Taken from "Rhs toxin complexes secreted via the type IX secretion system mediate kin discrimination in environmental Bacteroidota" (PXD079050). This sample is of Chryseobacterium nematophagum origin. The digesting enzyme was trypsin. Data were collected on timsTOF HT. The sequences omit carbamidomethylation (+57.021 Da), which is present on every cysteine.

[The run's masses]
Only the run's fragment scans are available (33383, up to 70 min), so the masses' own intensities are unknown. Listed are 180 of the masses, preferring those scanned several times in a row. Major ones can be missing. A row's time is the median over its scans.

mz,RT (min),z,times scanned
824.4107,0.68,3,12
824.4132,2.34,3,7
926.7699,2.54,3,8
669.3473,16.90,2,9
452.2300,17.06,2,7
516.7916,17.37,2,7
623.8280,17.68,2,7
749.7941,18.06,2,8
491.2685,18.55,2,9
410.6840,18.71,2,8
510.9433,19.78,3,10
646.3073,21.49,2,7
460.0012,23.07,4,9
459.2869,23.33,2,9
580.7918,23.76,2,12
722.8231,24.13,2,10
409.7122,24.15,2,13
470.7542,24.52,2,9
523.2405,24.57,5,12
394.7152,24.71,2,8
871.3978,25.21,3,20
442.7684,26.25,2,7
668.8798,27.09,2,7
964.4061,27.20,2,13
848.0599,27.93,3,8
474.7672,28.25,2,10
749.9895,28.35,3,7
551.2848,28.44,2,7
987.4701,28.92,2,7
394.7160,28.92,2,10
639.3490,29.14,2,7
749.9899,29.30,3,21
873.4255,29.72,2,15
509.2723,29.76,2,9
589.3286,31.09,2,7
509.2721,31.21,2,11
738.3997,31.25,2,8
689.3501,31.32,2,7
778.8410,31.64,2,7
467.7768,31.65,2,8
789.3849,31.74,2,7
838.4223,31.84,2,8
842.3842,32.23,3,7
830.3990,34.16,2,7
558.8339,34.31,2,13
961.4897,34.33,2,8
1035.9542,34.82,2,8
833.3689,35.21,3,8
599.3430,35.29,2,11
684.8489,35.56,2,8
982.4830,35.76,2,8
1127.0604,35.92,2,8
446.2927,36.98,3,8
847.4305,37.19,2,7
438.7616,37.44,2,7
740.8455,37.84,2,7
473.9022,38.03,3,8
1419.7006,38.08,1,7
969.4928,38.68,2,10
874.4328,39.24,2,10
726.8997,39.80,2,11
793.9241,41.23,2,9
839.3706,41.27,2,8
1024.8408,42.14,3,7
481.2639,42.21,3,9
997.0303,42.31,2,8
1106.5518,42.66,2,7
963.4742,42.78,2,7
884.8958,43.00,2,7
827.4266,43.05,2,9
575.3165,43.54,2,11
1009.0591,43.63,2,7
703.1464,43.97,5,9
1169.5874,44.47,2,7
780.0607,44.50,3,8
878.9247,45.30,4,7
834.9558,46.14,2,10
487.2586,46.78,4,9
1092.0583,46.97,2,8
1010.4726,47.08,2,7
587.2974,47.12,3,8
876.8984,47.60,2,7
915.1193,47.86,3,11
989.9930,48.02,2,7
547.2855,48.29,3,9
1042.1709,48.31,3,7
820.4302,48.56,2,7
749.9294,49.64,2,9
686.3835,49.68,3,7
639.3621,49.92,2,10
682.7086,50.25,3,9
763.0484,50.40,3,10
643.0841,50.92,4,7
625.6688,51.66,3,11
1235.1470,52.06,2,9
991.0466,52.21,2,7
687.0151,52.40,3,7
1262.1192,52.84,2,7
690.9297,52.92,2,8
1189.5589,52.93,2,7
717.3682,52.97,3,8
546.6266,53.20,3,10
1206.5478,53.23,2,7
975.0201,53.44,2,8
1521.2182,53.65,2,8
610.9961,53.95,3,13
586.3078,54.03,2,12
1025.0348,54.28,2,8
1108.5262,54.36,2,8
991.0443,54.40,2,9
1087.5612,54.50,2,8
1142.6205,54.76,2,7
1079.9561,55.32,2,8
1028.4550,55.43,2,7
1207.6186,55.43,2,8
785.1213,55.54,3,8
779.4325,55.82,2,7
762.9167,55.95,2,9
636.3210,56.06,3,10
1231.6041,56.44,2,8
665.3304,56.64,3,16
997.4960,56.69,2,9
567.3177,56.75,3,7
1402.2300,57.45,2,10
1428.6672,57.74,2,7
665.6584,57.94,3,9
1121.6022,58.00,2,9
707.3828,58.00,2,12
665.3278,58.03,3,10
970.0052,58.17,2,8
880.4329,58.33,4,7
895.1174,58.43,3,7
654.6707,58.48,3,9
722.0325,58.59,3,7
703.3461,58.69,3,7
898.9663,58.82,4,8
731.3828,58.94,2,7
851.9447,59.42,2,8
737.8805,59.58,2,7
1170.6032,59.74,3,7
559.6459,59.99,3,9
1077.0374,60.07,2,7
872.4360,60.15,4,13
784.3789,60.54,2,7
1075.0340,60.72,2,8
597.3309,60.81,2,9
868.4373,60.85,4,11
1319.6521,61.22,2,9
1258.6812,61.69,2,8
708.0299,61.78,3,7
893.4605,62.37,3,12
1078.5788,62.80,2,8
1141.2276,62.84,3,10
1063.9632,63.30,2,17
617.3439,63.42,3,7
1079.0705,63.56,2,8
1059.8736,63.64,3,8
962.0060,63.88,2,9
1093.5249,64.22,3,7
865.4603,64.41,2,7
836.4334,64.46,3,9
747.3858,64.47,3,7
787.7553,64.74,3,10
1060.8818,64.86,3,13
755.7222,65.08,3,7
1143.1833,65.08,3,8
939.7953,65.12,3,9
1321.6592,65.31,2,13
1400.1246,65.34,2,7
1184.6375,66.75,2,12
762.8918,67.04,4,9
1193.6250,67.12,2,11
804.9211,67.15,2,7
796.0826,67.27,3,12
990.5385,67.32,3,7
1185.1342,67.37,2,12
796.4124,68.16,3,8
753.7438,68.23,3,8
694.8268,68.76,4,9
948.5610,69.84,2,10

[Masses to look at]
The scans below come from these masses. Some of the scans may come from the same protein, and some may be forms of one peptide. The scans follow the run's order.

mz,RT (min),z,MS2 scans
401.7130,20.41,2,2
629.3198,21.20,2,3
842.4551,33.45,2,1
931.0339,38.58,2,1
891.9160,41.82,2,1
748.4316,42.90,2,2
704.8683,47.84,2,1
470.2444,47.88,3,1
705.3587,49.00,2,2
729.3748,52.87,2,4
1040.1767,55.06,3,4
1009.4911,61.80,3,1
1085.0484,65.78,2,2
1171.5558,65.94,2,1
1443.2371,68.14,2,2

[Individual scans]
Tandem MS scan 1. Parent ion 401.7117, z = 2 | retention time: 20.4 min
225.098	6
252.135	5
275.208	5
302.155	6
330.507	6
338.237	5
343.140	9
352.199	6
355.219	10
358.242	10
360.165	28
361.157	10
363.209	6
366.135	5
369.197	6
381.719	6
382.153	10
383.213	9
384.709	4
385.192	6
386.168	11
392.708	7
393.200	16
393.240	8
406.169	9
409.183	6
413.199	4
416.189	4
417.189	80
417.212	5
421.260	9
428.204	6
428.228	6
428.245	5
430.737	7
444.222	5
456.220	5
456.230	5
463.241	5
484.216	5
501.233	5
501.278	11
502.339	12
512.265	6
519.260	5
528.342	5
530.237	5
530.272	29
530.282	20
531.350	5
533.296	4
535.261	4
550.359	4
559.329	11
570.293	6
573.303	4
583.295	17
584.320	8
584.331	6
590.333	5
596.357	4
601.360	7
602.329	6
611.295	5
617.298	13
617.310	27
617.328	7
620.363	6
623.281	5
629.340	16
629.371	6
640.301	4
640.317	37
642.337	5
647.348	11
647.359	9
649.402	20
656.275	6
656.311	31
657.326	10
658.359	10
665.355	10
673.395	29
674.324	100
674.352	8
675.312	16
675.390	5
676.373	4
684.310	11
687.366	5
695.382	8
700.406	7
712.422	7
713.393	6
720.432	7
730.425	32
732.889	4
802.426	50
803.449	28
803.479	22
Peak identities:
  360.17 y3
  392.71 prec-H2O++
  393.20 prec-NH3++
  417.19 y4
  530.27 y5
  573.30 b6-NH3
  590.33 b6
  617.31 y6
  629.34 b7-H2O
  647.35 b7
  656.31 y7-H2O
  674.32 y7
  802.43 prec
Interpretation: KGSIGFGH (probable, 90%)
From: 6,7-dimethyl-8-ribityllumazine synthase (ribH, A0A3M7LFM8)

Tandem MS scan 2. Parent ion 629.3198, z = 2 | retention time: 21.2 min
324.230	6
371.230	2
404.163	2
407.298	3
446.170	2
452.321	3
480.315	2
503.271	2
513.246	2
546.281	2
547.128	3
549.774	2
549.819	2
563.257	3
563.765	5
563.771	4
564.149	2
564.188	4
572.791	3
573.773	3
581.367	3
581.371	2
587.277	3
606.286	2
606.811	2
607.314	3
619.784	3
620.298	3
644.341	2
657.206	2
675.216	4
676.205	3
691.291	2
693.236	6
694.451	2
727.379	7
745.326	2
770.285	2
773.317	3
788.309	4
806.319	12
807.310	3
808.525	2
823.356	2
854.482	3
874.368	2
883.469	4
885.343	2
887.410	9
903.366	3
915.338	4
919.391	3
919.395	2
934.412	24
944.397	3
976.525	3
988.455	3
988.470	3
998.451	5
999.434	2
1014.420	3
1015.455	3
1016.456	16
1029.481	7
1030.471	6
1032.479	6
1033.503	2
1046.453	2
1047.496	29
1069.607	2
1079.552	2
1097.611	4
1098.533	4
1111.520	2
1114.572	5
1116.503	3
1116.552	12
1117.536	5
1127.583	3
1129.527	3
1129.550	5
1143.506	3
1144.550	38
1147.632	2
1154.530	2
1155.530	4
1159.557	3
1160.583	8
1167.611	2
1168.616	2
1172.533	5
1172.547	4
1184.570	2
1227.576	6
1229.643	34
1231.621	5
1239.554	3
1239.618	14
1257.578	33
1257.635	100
Peak identities: no ion series assigned
Interpretation: no reliable match

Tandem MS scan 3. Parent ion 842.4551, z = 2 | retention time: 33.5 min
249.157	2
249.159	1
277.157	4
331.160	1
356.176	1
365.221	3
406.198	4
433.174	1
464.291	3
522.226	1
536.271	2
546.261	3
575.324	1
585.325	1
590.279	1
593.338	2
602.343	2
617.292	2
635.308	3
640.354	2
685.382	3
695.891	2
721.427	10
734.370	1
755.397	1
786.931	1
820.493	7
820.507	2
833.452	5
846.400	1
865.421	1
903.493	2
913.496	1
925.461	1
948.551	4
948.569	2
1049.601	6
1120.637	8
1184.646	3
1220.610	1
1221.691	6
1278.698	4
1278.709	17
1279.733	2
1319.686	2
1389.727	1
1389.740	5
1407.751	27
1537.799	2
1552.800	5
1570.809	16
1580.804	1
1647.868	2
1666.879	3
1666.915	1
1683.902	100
Peak identities:
  249.16 a2
  277.16 b2
  331.16 GTAT internal
  365.22 y3
  406.20 b3
  464.29 y4
  546.26 b5-H2O
  575.32 y5-H2O
  593.34 y5
  602.34 y11-H2O++
  617.29 b6-H2O
  635.31 b6
  721.43 y6
  820.49 y7
  833.45 prec-H2O++
  846.40 b8-H2O
  948.55 y8
  1049.60 y9
  1120.64 y10
  1220.61 b11
  1221.69 y11
  1278.71 y12
  1319.69 b12
  1389.74 y13-H2O
  1407.75 y13
  1537.80 b14
  1552.80 y14-H2O
  1570.81 y14
  1683.90 prec
Interpretation: IYEGTATQVKEVFAK (secure, 99%)
From: TerD family protein (D1632_16005, A0A3M7LC08)

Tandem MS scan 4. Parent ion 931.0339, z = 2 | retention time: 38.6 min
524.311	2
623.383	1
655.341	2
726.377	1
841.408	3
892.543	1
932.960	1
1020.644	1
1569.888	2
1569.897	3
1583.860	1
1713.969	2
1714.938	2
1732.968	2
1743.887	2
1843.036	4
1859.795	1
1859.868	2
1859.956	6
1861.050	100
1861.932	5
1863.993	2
Peak identities:
  524.31 y4
  623.38 y5
  655.34 b5
  726.38 b6
  841.41 b7
  892.54 y8
  1020.64 y9
  1569.89 y14
  1583.86 b14-H2O
  1714.94 b15
  1732.97 y15
  1861.05 prec
Interpretation: KYSYLADKGLVVYTLK (probable, 85%) / KYSYLADKGLVVYTIK (outside chance, 5%)
From: Molybdopterin-binding protein (D1632_09080, A0A3M7LCN3)

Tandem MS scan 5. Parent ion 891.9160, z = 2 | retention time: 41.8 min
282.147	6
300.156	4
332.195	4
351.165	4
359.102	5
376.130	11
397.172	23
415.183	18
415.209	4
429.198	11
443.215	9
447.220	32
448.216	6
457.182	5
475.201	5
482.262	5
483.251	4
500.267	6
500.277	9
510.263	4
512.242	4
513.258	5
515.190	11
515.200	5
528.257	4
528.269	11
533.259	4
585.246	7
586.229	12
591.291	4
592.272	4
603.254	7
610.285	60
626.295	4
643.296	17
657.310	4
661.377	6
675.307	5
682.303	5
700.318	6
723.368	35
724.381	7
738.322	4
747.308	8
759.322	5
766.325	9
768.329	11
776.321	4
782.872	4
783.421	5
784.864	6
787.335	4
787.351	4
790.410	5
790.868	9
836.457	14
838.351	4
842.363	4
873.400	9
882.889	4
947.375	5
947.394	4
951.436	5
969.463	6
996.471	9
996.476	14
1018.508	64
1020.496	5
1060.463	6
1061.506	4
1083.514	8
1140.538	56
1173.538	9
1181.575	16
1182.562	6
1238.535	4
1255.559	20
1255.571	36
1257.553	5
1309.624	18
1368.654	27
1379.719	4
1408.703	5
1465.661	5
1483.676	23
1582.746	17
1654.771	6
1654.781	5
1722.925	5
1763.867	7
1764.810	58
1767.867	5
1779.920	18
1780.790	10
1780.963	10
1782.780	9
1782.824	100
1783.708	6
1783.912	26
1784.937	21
Peak identities:
  282.15 b3-H2O
  300.16 b3
  332.20 y3
  397.17 b4-H2O
  415.18 b4
  443.22 VDLD internal
  447.22 y4
  510.26 b5-H2O
  528.27 b5
  533.26 y9-H2O++
  592.27 y5-H2O
  610.29 y5
  643.30 b6
  682.30 b7-H2O
  700.32 b7
  723.37 y6
  782.87 y14-H2O++
  787.35 b8
  836.46 y7
  947.38 b9
  996.48 y8
  1060.46 b10
  1083.51 y9
  1140.54 y10
  1173.54 b11
  1238.54 y11-NH3
  1255.56 y11
  1368.65 y12
  1465.66 y13-H2O
  1483.68 y13
  1582.75 y14
  1782.82 prec
Interpretation: EAVDLDGSCILYDANK (secure, 99%)
From: TerD family protein (D1632_16005, A0A3M7LC08)
Probable second peptide in the scan: QSCVGAYPMECLQIK [z=2] - b3 376.13, b4 475.20, b6 603.25, y5 661.38, b7 766.33, y6 790.41, y8 1018.51, y9 1181.58, y11 1309.62, y12 1408.70

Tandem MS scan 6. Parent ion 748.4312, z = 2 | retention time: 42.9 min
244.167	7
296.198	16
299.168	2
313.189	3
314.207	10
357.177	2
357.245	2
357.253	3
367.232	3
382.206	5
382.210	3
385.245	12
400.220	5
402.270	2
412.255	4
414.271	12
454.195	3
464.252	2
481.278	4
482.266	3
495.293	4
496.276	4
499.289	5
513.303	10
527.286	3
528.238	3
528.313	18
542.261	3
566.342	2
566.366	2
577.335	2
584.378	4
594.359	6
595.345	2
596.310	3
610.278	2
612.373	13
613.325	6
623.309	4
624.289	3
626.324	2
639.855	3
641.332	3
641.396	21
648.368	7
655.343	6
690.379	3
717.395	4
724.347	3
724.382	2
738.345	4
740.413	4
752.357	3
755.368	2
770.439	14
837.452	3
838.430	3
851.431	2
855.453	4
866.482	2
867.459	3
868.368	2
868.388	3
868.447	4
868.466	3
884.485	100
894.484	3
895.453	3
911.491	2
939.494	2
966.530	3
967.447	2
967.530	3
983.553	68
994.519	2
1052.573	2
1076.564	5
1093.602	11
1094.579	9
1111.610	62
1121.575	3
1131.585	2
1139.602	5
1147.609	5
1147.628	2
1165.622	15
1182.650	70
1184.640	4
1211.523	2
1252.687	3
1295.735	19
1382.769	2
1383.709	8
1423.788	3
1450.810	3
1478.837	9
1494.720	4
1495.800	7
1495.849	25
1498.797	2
Peak identities:
  244.17 y2
  296.20 b3-H2O
  313.19 IAQ internal
  314.21 b3
  357.18 NEI internal
  357.25 y3
  367.23 b4-H2O
  382.21 NGLP internal
  385.25 b4
  400.22 SIAQ internal
  412.26 IAQV internal
  414.27 y4
  495.29 b5-H2O
  496.28 b5-NH3
  513.30 b5
  528.31 y5
  584.38 a6
  594.36 b6-H2O
  595.35 b6-NH3
  612.37 b6
  639.86 y12-NH3++
  641.40 y6
  648.37 y12++
  770.44 y7
  837.45 b8-H2O
  838.43 b8-NH3
  855.45 b8
  866.48 y8-H2O
  867.46 y8-NH3
  884.49 y8
  966.53 y9-NH3
  967.53 y9-NH3 isotope
  983.55 y9
  1093.60 y10-H2O
  1094.58 y10-NH3
  1111.61 y10
  1139.60 b11
  1165.62 y11-NH3
  1182.65 y11
  1252.69 b12
  1295.74 y12
  1382.77 y13
  1495.85 prec
Interpretation: LSIAQVNEINGLPK (secure, 99%)
From: Molybdopterin-binding protein (D1632_09080, A0A3M7LCN3)

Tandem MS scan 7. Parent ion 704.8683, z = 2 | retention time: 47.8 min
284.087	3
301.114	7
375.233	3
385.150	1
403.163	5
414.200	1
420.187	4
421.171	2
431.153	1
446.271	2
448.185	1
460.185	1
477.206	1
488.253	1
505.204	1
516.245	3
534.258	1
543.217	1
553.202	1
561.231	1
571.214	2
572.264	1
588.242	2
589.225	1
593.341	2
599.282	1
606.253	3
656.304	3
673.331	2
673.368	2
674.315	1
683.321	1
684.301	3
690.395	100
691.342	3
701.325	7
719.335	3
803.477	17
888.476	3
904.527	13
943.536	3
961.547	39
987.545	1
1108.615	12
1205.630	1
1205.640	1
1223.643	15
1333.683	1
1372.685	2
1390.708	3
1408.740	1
Peak identities:
  284.09 b3-NH3
  301.11 b3
  375.23 y3
  420.19 a4
  421.17 DFGT internal
  431.15 b4-NH3
  446.27 y4
  448.19 b4
  477.21 a5
  505.20 b5
  588.24 b6-H2O
  589.23 b6-NH3
  593.34 y5
  606.25 b6
  673.37 y6-NH3
  690.40 y6
  691.34 a7
  701.33 b7-H2O
  719.34 b7
  803.48 y7
  904.53 y8
  943.54 y9-H2O
  961.55 y9
  1108.62 y10
  1205.63 y11-H2O
  1223.64 y11
  1333.68 y12-H2O
Interpretation: GQDFGTIPFASIR (secure, 99%)
From: TerD family protein (D1632_16005, A0A3M7LC08)

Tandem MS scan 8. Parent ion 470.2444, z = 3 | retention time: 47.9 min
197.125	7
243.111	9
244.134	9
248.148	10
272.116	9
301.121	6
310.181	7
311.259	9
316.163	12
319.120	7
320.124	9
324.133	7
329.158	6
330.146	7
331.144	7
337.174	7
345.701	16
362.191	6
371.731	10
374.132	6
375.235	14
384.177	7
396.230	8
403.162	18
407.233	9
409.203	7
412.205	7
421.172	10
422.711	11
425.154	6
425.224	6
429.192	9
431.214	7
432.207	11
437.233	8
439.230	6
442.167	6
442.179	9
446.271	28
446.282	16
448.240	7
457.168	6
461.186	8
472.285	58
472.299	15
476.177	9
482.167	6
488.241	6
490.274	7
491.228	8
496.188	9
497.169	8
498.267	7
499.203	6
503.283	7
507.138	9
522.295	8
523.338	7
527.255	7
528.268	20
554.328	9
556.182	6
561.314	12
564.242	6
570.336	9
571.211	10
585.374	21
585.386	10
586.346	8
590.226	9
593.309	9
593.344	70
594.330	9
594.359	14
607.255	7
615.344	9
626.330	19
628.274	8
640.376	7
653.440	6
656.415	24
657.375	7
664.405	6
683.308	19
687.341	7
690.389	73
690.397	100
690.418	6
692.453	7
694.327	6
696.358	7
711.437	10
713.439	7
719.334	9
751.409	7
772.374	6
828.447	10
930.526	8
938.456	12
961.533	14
Same neutral mass as scan 7, in a different charge state and at about the same time. Recurring here: scan 7's b7, y3, y4, y5, y6 and y9.
Peak identities:
  320.12 DFG internal
  345.70 y6++
  375.24 y3
  421.17 DFGT internal
  446.27 y4
  593.34 y5
  690.40 y6
  719.33 b7
  961.53 y9
Interpretation: GQDFGTIPFASIR (probable, 90%)
From: TerD family protein (D1632_16005, A0A3M7LC08)

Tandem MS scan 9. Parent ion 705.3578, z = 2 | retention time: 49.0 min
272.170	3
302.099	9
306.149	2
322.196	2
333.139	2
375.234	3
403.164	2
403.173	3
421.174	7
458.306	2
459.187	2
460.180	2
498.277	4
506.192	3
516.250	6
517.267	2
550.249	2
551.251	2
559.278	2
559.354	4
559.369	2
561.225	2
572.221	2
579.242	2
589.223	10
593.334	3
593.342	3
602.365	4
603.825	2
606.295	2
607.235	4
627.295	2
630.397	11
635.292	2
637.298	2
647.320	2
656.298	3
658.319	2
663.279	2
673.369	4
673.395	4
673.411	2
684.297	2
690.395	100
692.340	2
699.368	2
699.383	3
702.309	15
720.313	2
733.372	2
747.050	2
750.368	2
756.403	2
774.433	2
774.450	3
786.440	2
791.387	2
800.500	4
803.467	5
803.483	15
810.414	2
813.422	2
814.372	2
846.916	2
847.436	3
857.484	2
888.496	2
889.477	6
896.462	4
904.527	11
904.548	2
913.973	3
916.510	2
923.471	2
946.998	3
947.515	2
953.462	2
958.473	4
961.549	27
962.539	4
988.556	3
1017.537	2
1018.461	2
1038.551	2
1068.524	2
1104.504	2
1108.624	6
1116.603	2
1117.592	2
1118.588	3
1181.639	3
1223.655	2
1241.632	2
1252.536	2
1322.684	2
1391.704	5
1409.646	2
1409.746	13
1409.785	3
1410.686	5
Relative to scan 7, this peptide measures about 0.98 Da heavier. Recurring here: scan 7's y3, y5, y6, y7, y8, y9, y10 and y11. Moved by the same mass: that scan's b3 to 302.10, b5 to 506.19, b6 to 607.24, b7 to 720.31.
Peak identities:
  302.10 b3
  375.23 y3
  421.17 DFGT internal
  506.19 b5
  579.24 a6
  589.22 b6-H2O
  593.34 y5
  607.24 b6
  673.37 y6-NH3
  690.40 y6
  702.31 b7-H2O
  720.31 b7
  786.44 y7-NH3
  803.48 y7
  904.53 y8
  961.55 y9
  1018.46 b10-NH3
  1104.50 b11-H2O
  1108.62 y10
  1223.66 y11
Interpretation: GQ(+0.98)DFGTIPFASIR (secure, 98%)
From: TerD family protein (D1632_16005, A0A3M7LC08)

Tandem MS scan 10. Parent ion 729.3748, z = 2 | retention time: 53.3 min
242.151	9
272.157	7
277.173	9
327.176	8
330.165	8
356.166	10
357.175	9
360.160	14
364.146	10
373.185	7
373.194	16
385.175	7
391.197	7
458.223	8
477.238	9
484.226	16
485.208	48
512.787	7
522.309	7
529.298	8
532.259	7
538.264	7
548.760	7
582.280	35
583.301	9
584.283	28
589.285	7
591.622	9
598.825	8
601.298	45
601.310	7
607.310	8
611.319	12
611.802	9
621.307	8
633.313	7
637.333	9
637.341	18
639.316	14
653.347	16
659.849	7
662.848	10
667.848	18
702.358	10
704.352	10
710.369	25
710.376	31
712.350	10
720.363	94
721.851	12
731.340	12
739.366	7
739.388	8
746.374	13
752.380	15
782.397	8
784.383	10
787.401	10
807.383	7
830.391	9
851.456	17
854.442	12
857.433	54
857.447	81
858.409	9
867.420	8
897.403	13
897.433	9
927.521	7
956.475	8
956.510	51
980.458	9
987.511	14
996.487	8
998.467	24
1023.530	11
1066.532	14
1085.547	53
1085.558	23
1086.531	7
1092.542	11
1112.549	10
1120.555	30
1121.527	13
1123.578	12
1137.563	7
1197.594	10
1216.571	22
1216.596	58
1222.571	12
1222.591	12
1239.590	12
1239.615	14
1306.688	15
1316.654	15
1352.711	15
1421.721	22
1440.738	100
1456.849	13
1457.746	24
Peak identities: no ion series assigned
Interpretation: no peptide assigned

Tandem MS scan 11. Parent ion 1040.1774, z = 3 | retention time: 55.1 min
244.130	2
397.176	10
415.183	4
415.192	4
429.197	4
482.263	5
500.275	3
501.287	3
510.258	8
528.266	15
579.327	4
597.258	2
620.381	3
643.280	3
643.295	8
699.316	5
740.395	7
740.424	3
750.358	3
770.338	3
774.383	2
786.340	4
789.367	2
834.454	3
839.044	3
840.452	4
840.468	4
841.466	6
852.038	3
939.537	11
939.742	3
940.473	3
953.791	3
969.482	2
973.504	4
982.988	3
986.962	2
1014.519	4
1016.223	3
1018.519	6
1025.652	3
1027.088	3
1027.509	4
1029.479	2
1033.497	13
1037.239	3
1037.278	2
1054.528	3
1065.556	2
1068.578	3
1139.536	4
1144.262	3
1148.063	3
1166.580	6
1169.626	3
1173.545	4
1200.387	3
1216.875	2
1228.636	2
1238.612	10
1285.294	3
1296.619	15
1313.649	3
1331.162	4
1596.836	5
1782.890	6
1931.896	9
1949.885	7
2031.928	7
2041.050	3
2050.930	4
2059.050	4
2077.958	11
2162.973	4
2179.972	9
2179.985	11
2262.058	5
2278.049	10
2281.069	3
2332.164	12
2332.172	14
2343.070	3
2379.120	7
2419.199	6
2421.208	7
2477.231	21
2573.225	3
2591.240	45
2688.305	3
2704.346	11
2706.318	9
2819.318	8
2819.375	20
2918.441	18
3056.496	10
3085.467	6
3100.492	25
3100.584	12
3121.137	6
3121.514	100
Relative to scan 5, this peptide measures about 1335.69 Da heavier. The peaks in common include scan 5's b4, b5, b6 and b11. Shifted by that mass: that scan's y4 to 1782.89 (y16 here), y6 to 2059.05 (y18 here), y8 to 2332.16 (y20 here), y9 to 2419.20 (y21 here), y11 to 2591.24 (y23 here).
Peak identities:
  397.18 b4-H2O
  415.18 b4
  500.28 a5
  510.26 b5-H2O
  528.27 b5
  643.30 b6
  834.45 y15++
  840.47 y7
  939.54 y8
  973.50 y17++
  1068.58 y9
  1166.58 y20++
  1169.63 y10
  1173.55 b11
  1238.61 y22++
  1596.84 y14
  1782.89 y16
  1931.90 b18-H2O
  1949.89 b18
  2041.05 y18-H2O
  2050.93 b19
  2059.05 y18
  2162.97 b20-NH3
  2179.99 b20
  2262.06 b21-NH3
  2332.16 y20
  2419.20 y21
  2573.23 y23-H2O
  2591.24 y23
  2704.35 y24
  2819.38 y25
  2918.44 y26
Interpretation: EAVDLDGSCILYDANKNATEVVYFGNLK (secure, 99%)
From: TerD family protein (D1632_16005, A0A3M7LC08)

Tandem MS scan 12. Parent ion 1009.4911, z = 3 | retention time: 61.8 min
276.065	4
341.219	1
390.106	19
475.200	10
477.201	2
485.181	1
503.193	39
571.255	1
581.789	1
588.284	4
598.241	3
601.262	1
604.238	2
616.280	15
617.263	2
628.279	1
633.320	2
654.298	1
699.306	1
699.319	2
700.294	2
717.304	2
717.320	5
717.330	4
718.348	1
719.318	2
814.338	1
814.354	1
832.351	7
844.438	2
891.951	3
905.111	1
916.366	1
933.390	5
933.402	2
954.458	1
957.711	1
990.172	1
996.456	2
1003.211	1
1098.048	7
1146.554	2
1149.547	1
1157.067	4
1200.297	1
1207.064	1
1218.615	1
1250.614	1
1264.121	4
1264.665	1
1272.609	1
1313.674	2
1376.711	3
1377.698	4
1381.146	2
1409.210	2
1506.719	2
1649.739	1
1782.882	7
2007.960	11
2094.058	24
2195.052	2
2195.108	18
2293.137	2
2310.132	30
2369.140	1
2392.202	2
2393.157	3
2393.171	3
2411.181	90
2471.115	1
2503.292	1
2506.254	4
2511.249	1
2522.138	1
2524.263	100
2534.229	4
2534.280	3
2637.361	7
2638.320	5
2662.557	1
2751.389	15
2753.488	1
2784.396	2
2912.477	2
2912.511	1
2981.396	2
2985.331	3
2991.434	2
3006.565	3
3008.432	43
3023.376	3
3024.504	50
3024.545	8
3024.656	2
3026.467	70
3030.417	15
Peak identities:
  276.07 b2
  341.22 NIL internal
  390.11 b3
  475.20 a4
  485.18 b4-H2O
  503.19 b4
  581.79 y10++
  588.28 a5
  616.28 b5
  699.32 b6-H2O
  700.29 b6-NH3
  717.32 b6
  814.34 b7-H2O
  832.35 b7
  891.95 y15++
  916.37 b8-NH3
  933.40 b8
  1098.05 y19++
  1146.55 y20-H2O++
  1376.71 y12
  1782.88 y15
  2094.06 y18
  2195.11 y19
  2310.13 y20
  2393.17 y21-H2O
  2411.18 y21
  2506.25 y22-H2O
  2524.26 y22
  2637.36 y23
  2751.39 y24
  3026.47 prec
Interpretation: DCNILTDTPTIFCVLTDDTKEQSIAR (probable, 90%)
From: 6,7-dimethyl-8-ribityllumazine synthase (ribH, A0A3M7LFM8)

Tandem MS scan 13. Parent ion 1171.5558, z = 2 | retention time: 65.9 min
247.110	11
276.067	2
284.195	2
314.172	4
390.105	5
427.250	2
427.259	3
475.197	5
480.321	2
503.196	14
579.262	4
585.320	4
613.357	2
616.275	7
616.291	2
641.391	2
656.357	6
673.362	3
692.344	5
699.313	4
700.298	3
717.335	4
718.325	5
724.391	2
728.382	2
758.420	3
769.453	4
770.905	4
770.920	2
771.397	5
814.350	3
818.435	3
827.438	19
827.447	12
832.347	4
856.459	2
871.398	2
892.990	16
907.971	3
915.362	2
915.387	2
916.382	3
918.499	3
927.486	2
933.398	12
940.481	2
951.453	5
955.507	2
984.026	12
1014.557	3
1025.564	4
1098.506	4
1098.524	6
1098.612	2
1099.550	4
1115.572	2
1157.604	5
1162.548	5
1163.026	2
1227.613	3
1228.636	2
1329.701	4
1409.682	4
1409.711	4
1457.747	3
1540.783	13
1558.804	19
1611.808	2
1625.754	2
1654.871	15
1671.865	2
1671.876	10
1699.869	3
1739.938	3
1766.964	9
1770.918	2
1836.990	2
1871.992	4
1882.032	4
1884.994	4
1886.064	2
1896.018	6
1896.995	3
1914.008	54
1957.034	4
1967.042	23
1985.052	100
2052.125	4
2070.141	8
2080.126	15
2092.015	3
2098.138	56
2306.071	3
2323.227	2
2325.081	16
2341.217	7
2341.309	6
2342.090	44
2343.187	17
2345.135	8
Compared with scan 12, the neutral mass is about 684.35 Da lighter. Shared peaks include scan 12's b2, b3, b4, b5, b6, b7 and b8. Moved by the same mass: scan 12's y12 to 692.34 (y6 here), y15 to 1098.51 (y9 here), y18 to 1409.71 (y12 here), y20 to 1625.75 (y14 here).
Peak identities:
  276.07 b2
  390.11 b3
  475.20 a4
  503.20 b4
  579.26 y5
  616.28 b5
  692.34 y6
  699.31 b6-H2O
  700.30 b6-NH3
  717.34 b6
  814.35 b7-H2O
  832.35 b7
  915.39 b8-H2O
  916.38 b8-NH3
  933.40 b8
  951.45 y8
  1098.51 y9
  1162.55 prec-H2O++
  1163.03 prec-NH3++
  1409.71 y12
  1625.75 y14
  2342.09 prec
Interpretation: DCNILTDTPTIFCVLTDDTK (probable, 90%)
From: 6,7-dimethyl-8-ribityllumazine synthase (ribH, A0A3M7LFM8)

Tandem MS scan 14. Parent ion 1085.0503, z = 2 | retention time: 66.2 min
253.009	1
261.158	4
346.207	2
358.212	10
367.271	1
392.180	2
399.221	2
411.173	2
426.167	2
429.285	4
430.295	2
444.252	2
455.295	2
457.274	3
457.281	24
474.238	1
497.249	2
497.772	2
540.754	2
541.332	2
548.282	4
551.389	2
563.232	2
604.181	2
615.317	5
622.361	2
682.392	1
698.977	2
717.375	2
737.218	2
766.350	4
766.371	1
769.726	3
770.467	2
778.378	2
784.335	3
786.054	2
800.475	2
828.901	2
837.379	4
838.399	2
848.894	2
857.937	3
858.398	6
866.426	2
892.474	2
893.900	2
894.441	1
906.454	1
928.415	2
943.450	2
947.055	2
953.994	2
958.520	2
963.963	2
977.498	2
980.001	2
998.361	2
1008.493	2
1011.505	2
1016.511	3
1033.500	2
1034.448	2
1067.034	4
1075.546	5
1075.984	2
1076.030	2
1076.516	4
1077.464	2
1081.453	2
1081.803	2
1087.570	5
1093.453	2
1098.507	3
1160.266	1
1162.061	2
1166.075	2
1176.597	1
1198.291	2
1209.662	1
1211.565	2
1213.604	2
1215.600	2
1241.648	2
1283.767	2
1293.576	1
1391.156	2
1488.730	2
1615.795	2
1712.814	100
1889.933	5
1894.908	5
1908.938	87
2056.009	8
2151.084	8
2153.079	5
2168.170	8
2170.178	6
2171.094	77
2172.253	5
Peak identities:
  261.16 b2
  358.21 b3
  429.29 a4
  457.28 b4
  540.75 y9-H2O++
  548.28 y4
  615.32 PGAFEL internal
  682.39 b7
  766.35 y6
  906.45 y16++
  958.52 b9
  1076.03 prec-H2O++
  1076.52 prec-NH3++
  1098.51 y9
  1712.81 y15
  1908.94 y17
  2056.01 y18
Interpretation: LFPVPGAFELNFASMQLCK (secure, 99%)
From: 6,7-dimethyl-8-ribityllumazine synthase (ribH, A0A3M7LFM8)

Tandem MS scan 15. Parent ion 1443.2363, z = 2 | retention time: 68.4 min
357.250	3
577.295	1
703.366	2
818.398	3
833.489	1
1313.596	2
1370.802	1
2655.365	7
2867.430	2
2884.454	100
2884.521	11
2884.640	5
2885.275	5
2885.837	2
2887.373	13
Peak identities:
  357.25 y3
  703.37 b6
  818.40 b7
  833.49 y7
  1313.60 b11
  1370.80 y12
  2655.37 y23
Interpretation: ETPVYIDGYQFSDPDILVYAEILPK (probable, 90%)
From: Molybdopterin-binding protein (D1632_09080, A0A3M7LCN3)

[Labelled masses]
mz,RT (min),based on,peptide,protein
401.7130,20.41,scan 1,KGSIGFGH,ribH
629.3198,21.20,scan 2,unlabelled,-
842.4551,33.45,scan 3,IYEGTATQVKEVFAK,TerD family protein (A0A3M7LC08)
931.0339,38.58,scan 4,KYSYLADKGLVVYTLK,Molybdopterin-binding protein (A0A3M7LCN3)
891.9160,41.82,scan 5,EAVDLDGSCILYDANK,TerD family protein (A0A3M7LC08)
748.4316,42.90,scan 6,LSIAQVNEINGLPK,Molybdopterin-binding protein (A0A3M7LCN3)
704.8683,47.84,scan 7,GQDFGTIPFASIR,TerD family protein (A0A3M7LC08)
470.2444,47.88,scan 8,GQDFGTIPFASIR,TerD family protein (A0A3M7LC08)
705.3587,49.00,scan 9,GQ(+0.98)DFGTIPFASIR,TerD family protein (A0A3M7LC08)
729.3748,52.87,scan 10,unlabelled,-
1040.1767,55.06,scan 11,EAVDLDGSCILYDANKNATEVVYFGNLK,TerD family protein (A0A3M7LC08)
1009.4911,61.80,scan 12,DCNILTDTPTIFCVLTDDTKEQSIAR,ribH
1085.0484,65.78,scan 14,LFPVPGAFELNFASMQLCK,ribH
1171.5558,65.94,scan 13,DCNILTDTPTIFCVLTDDTK,ribH
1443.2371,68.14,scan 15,ETPVYIDGYQFSDPDILVYAEILPK,Molybdopterin-binding protein (A0A3M7LCN3)

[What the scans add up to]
- Scans 1, 12, 13 and 14: 4 peptides of 6,7-dimethyl-8-ribityllumazine synthase (ribH, A0A3M7LFM8). These scans cover residues 57-75, 109-134 and 164-171 of its 171 residues.
- Scans 3, 5, 7, 8, 9 and 11: 4 peptides of TerD family protein (D1632_16005, A0A3M7LC08). These scans cover residues 45-72 and 123-150 of its 203 residues.
- Scans 4, 6 and 15: 3 peptides of Molybdopterin-binding protein (D1632_09080, A0A3M7LCN3). These scans cover residues 64-79 and 88-126 of its 145 residues.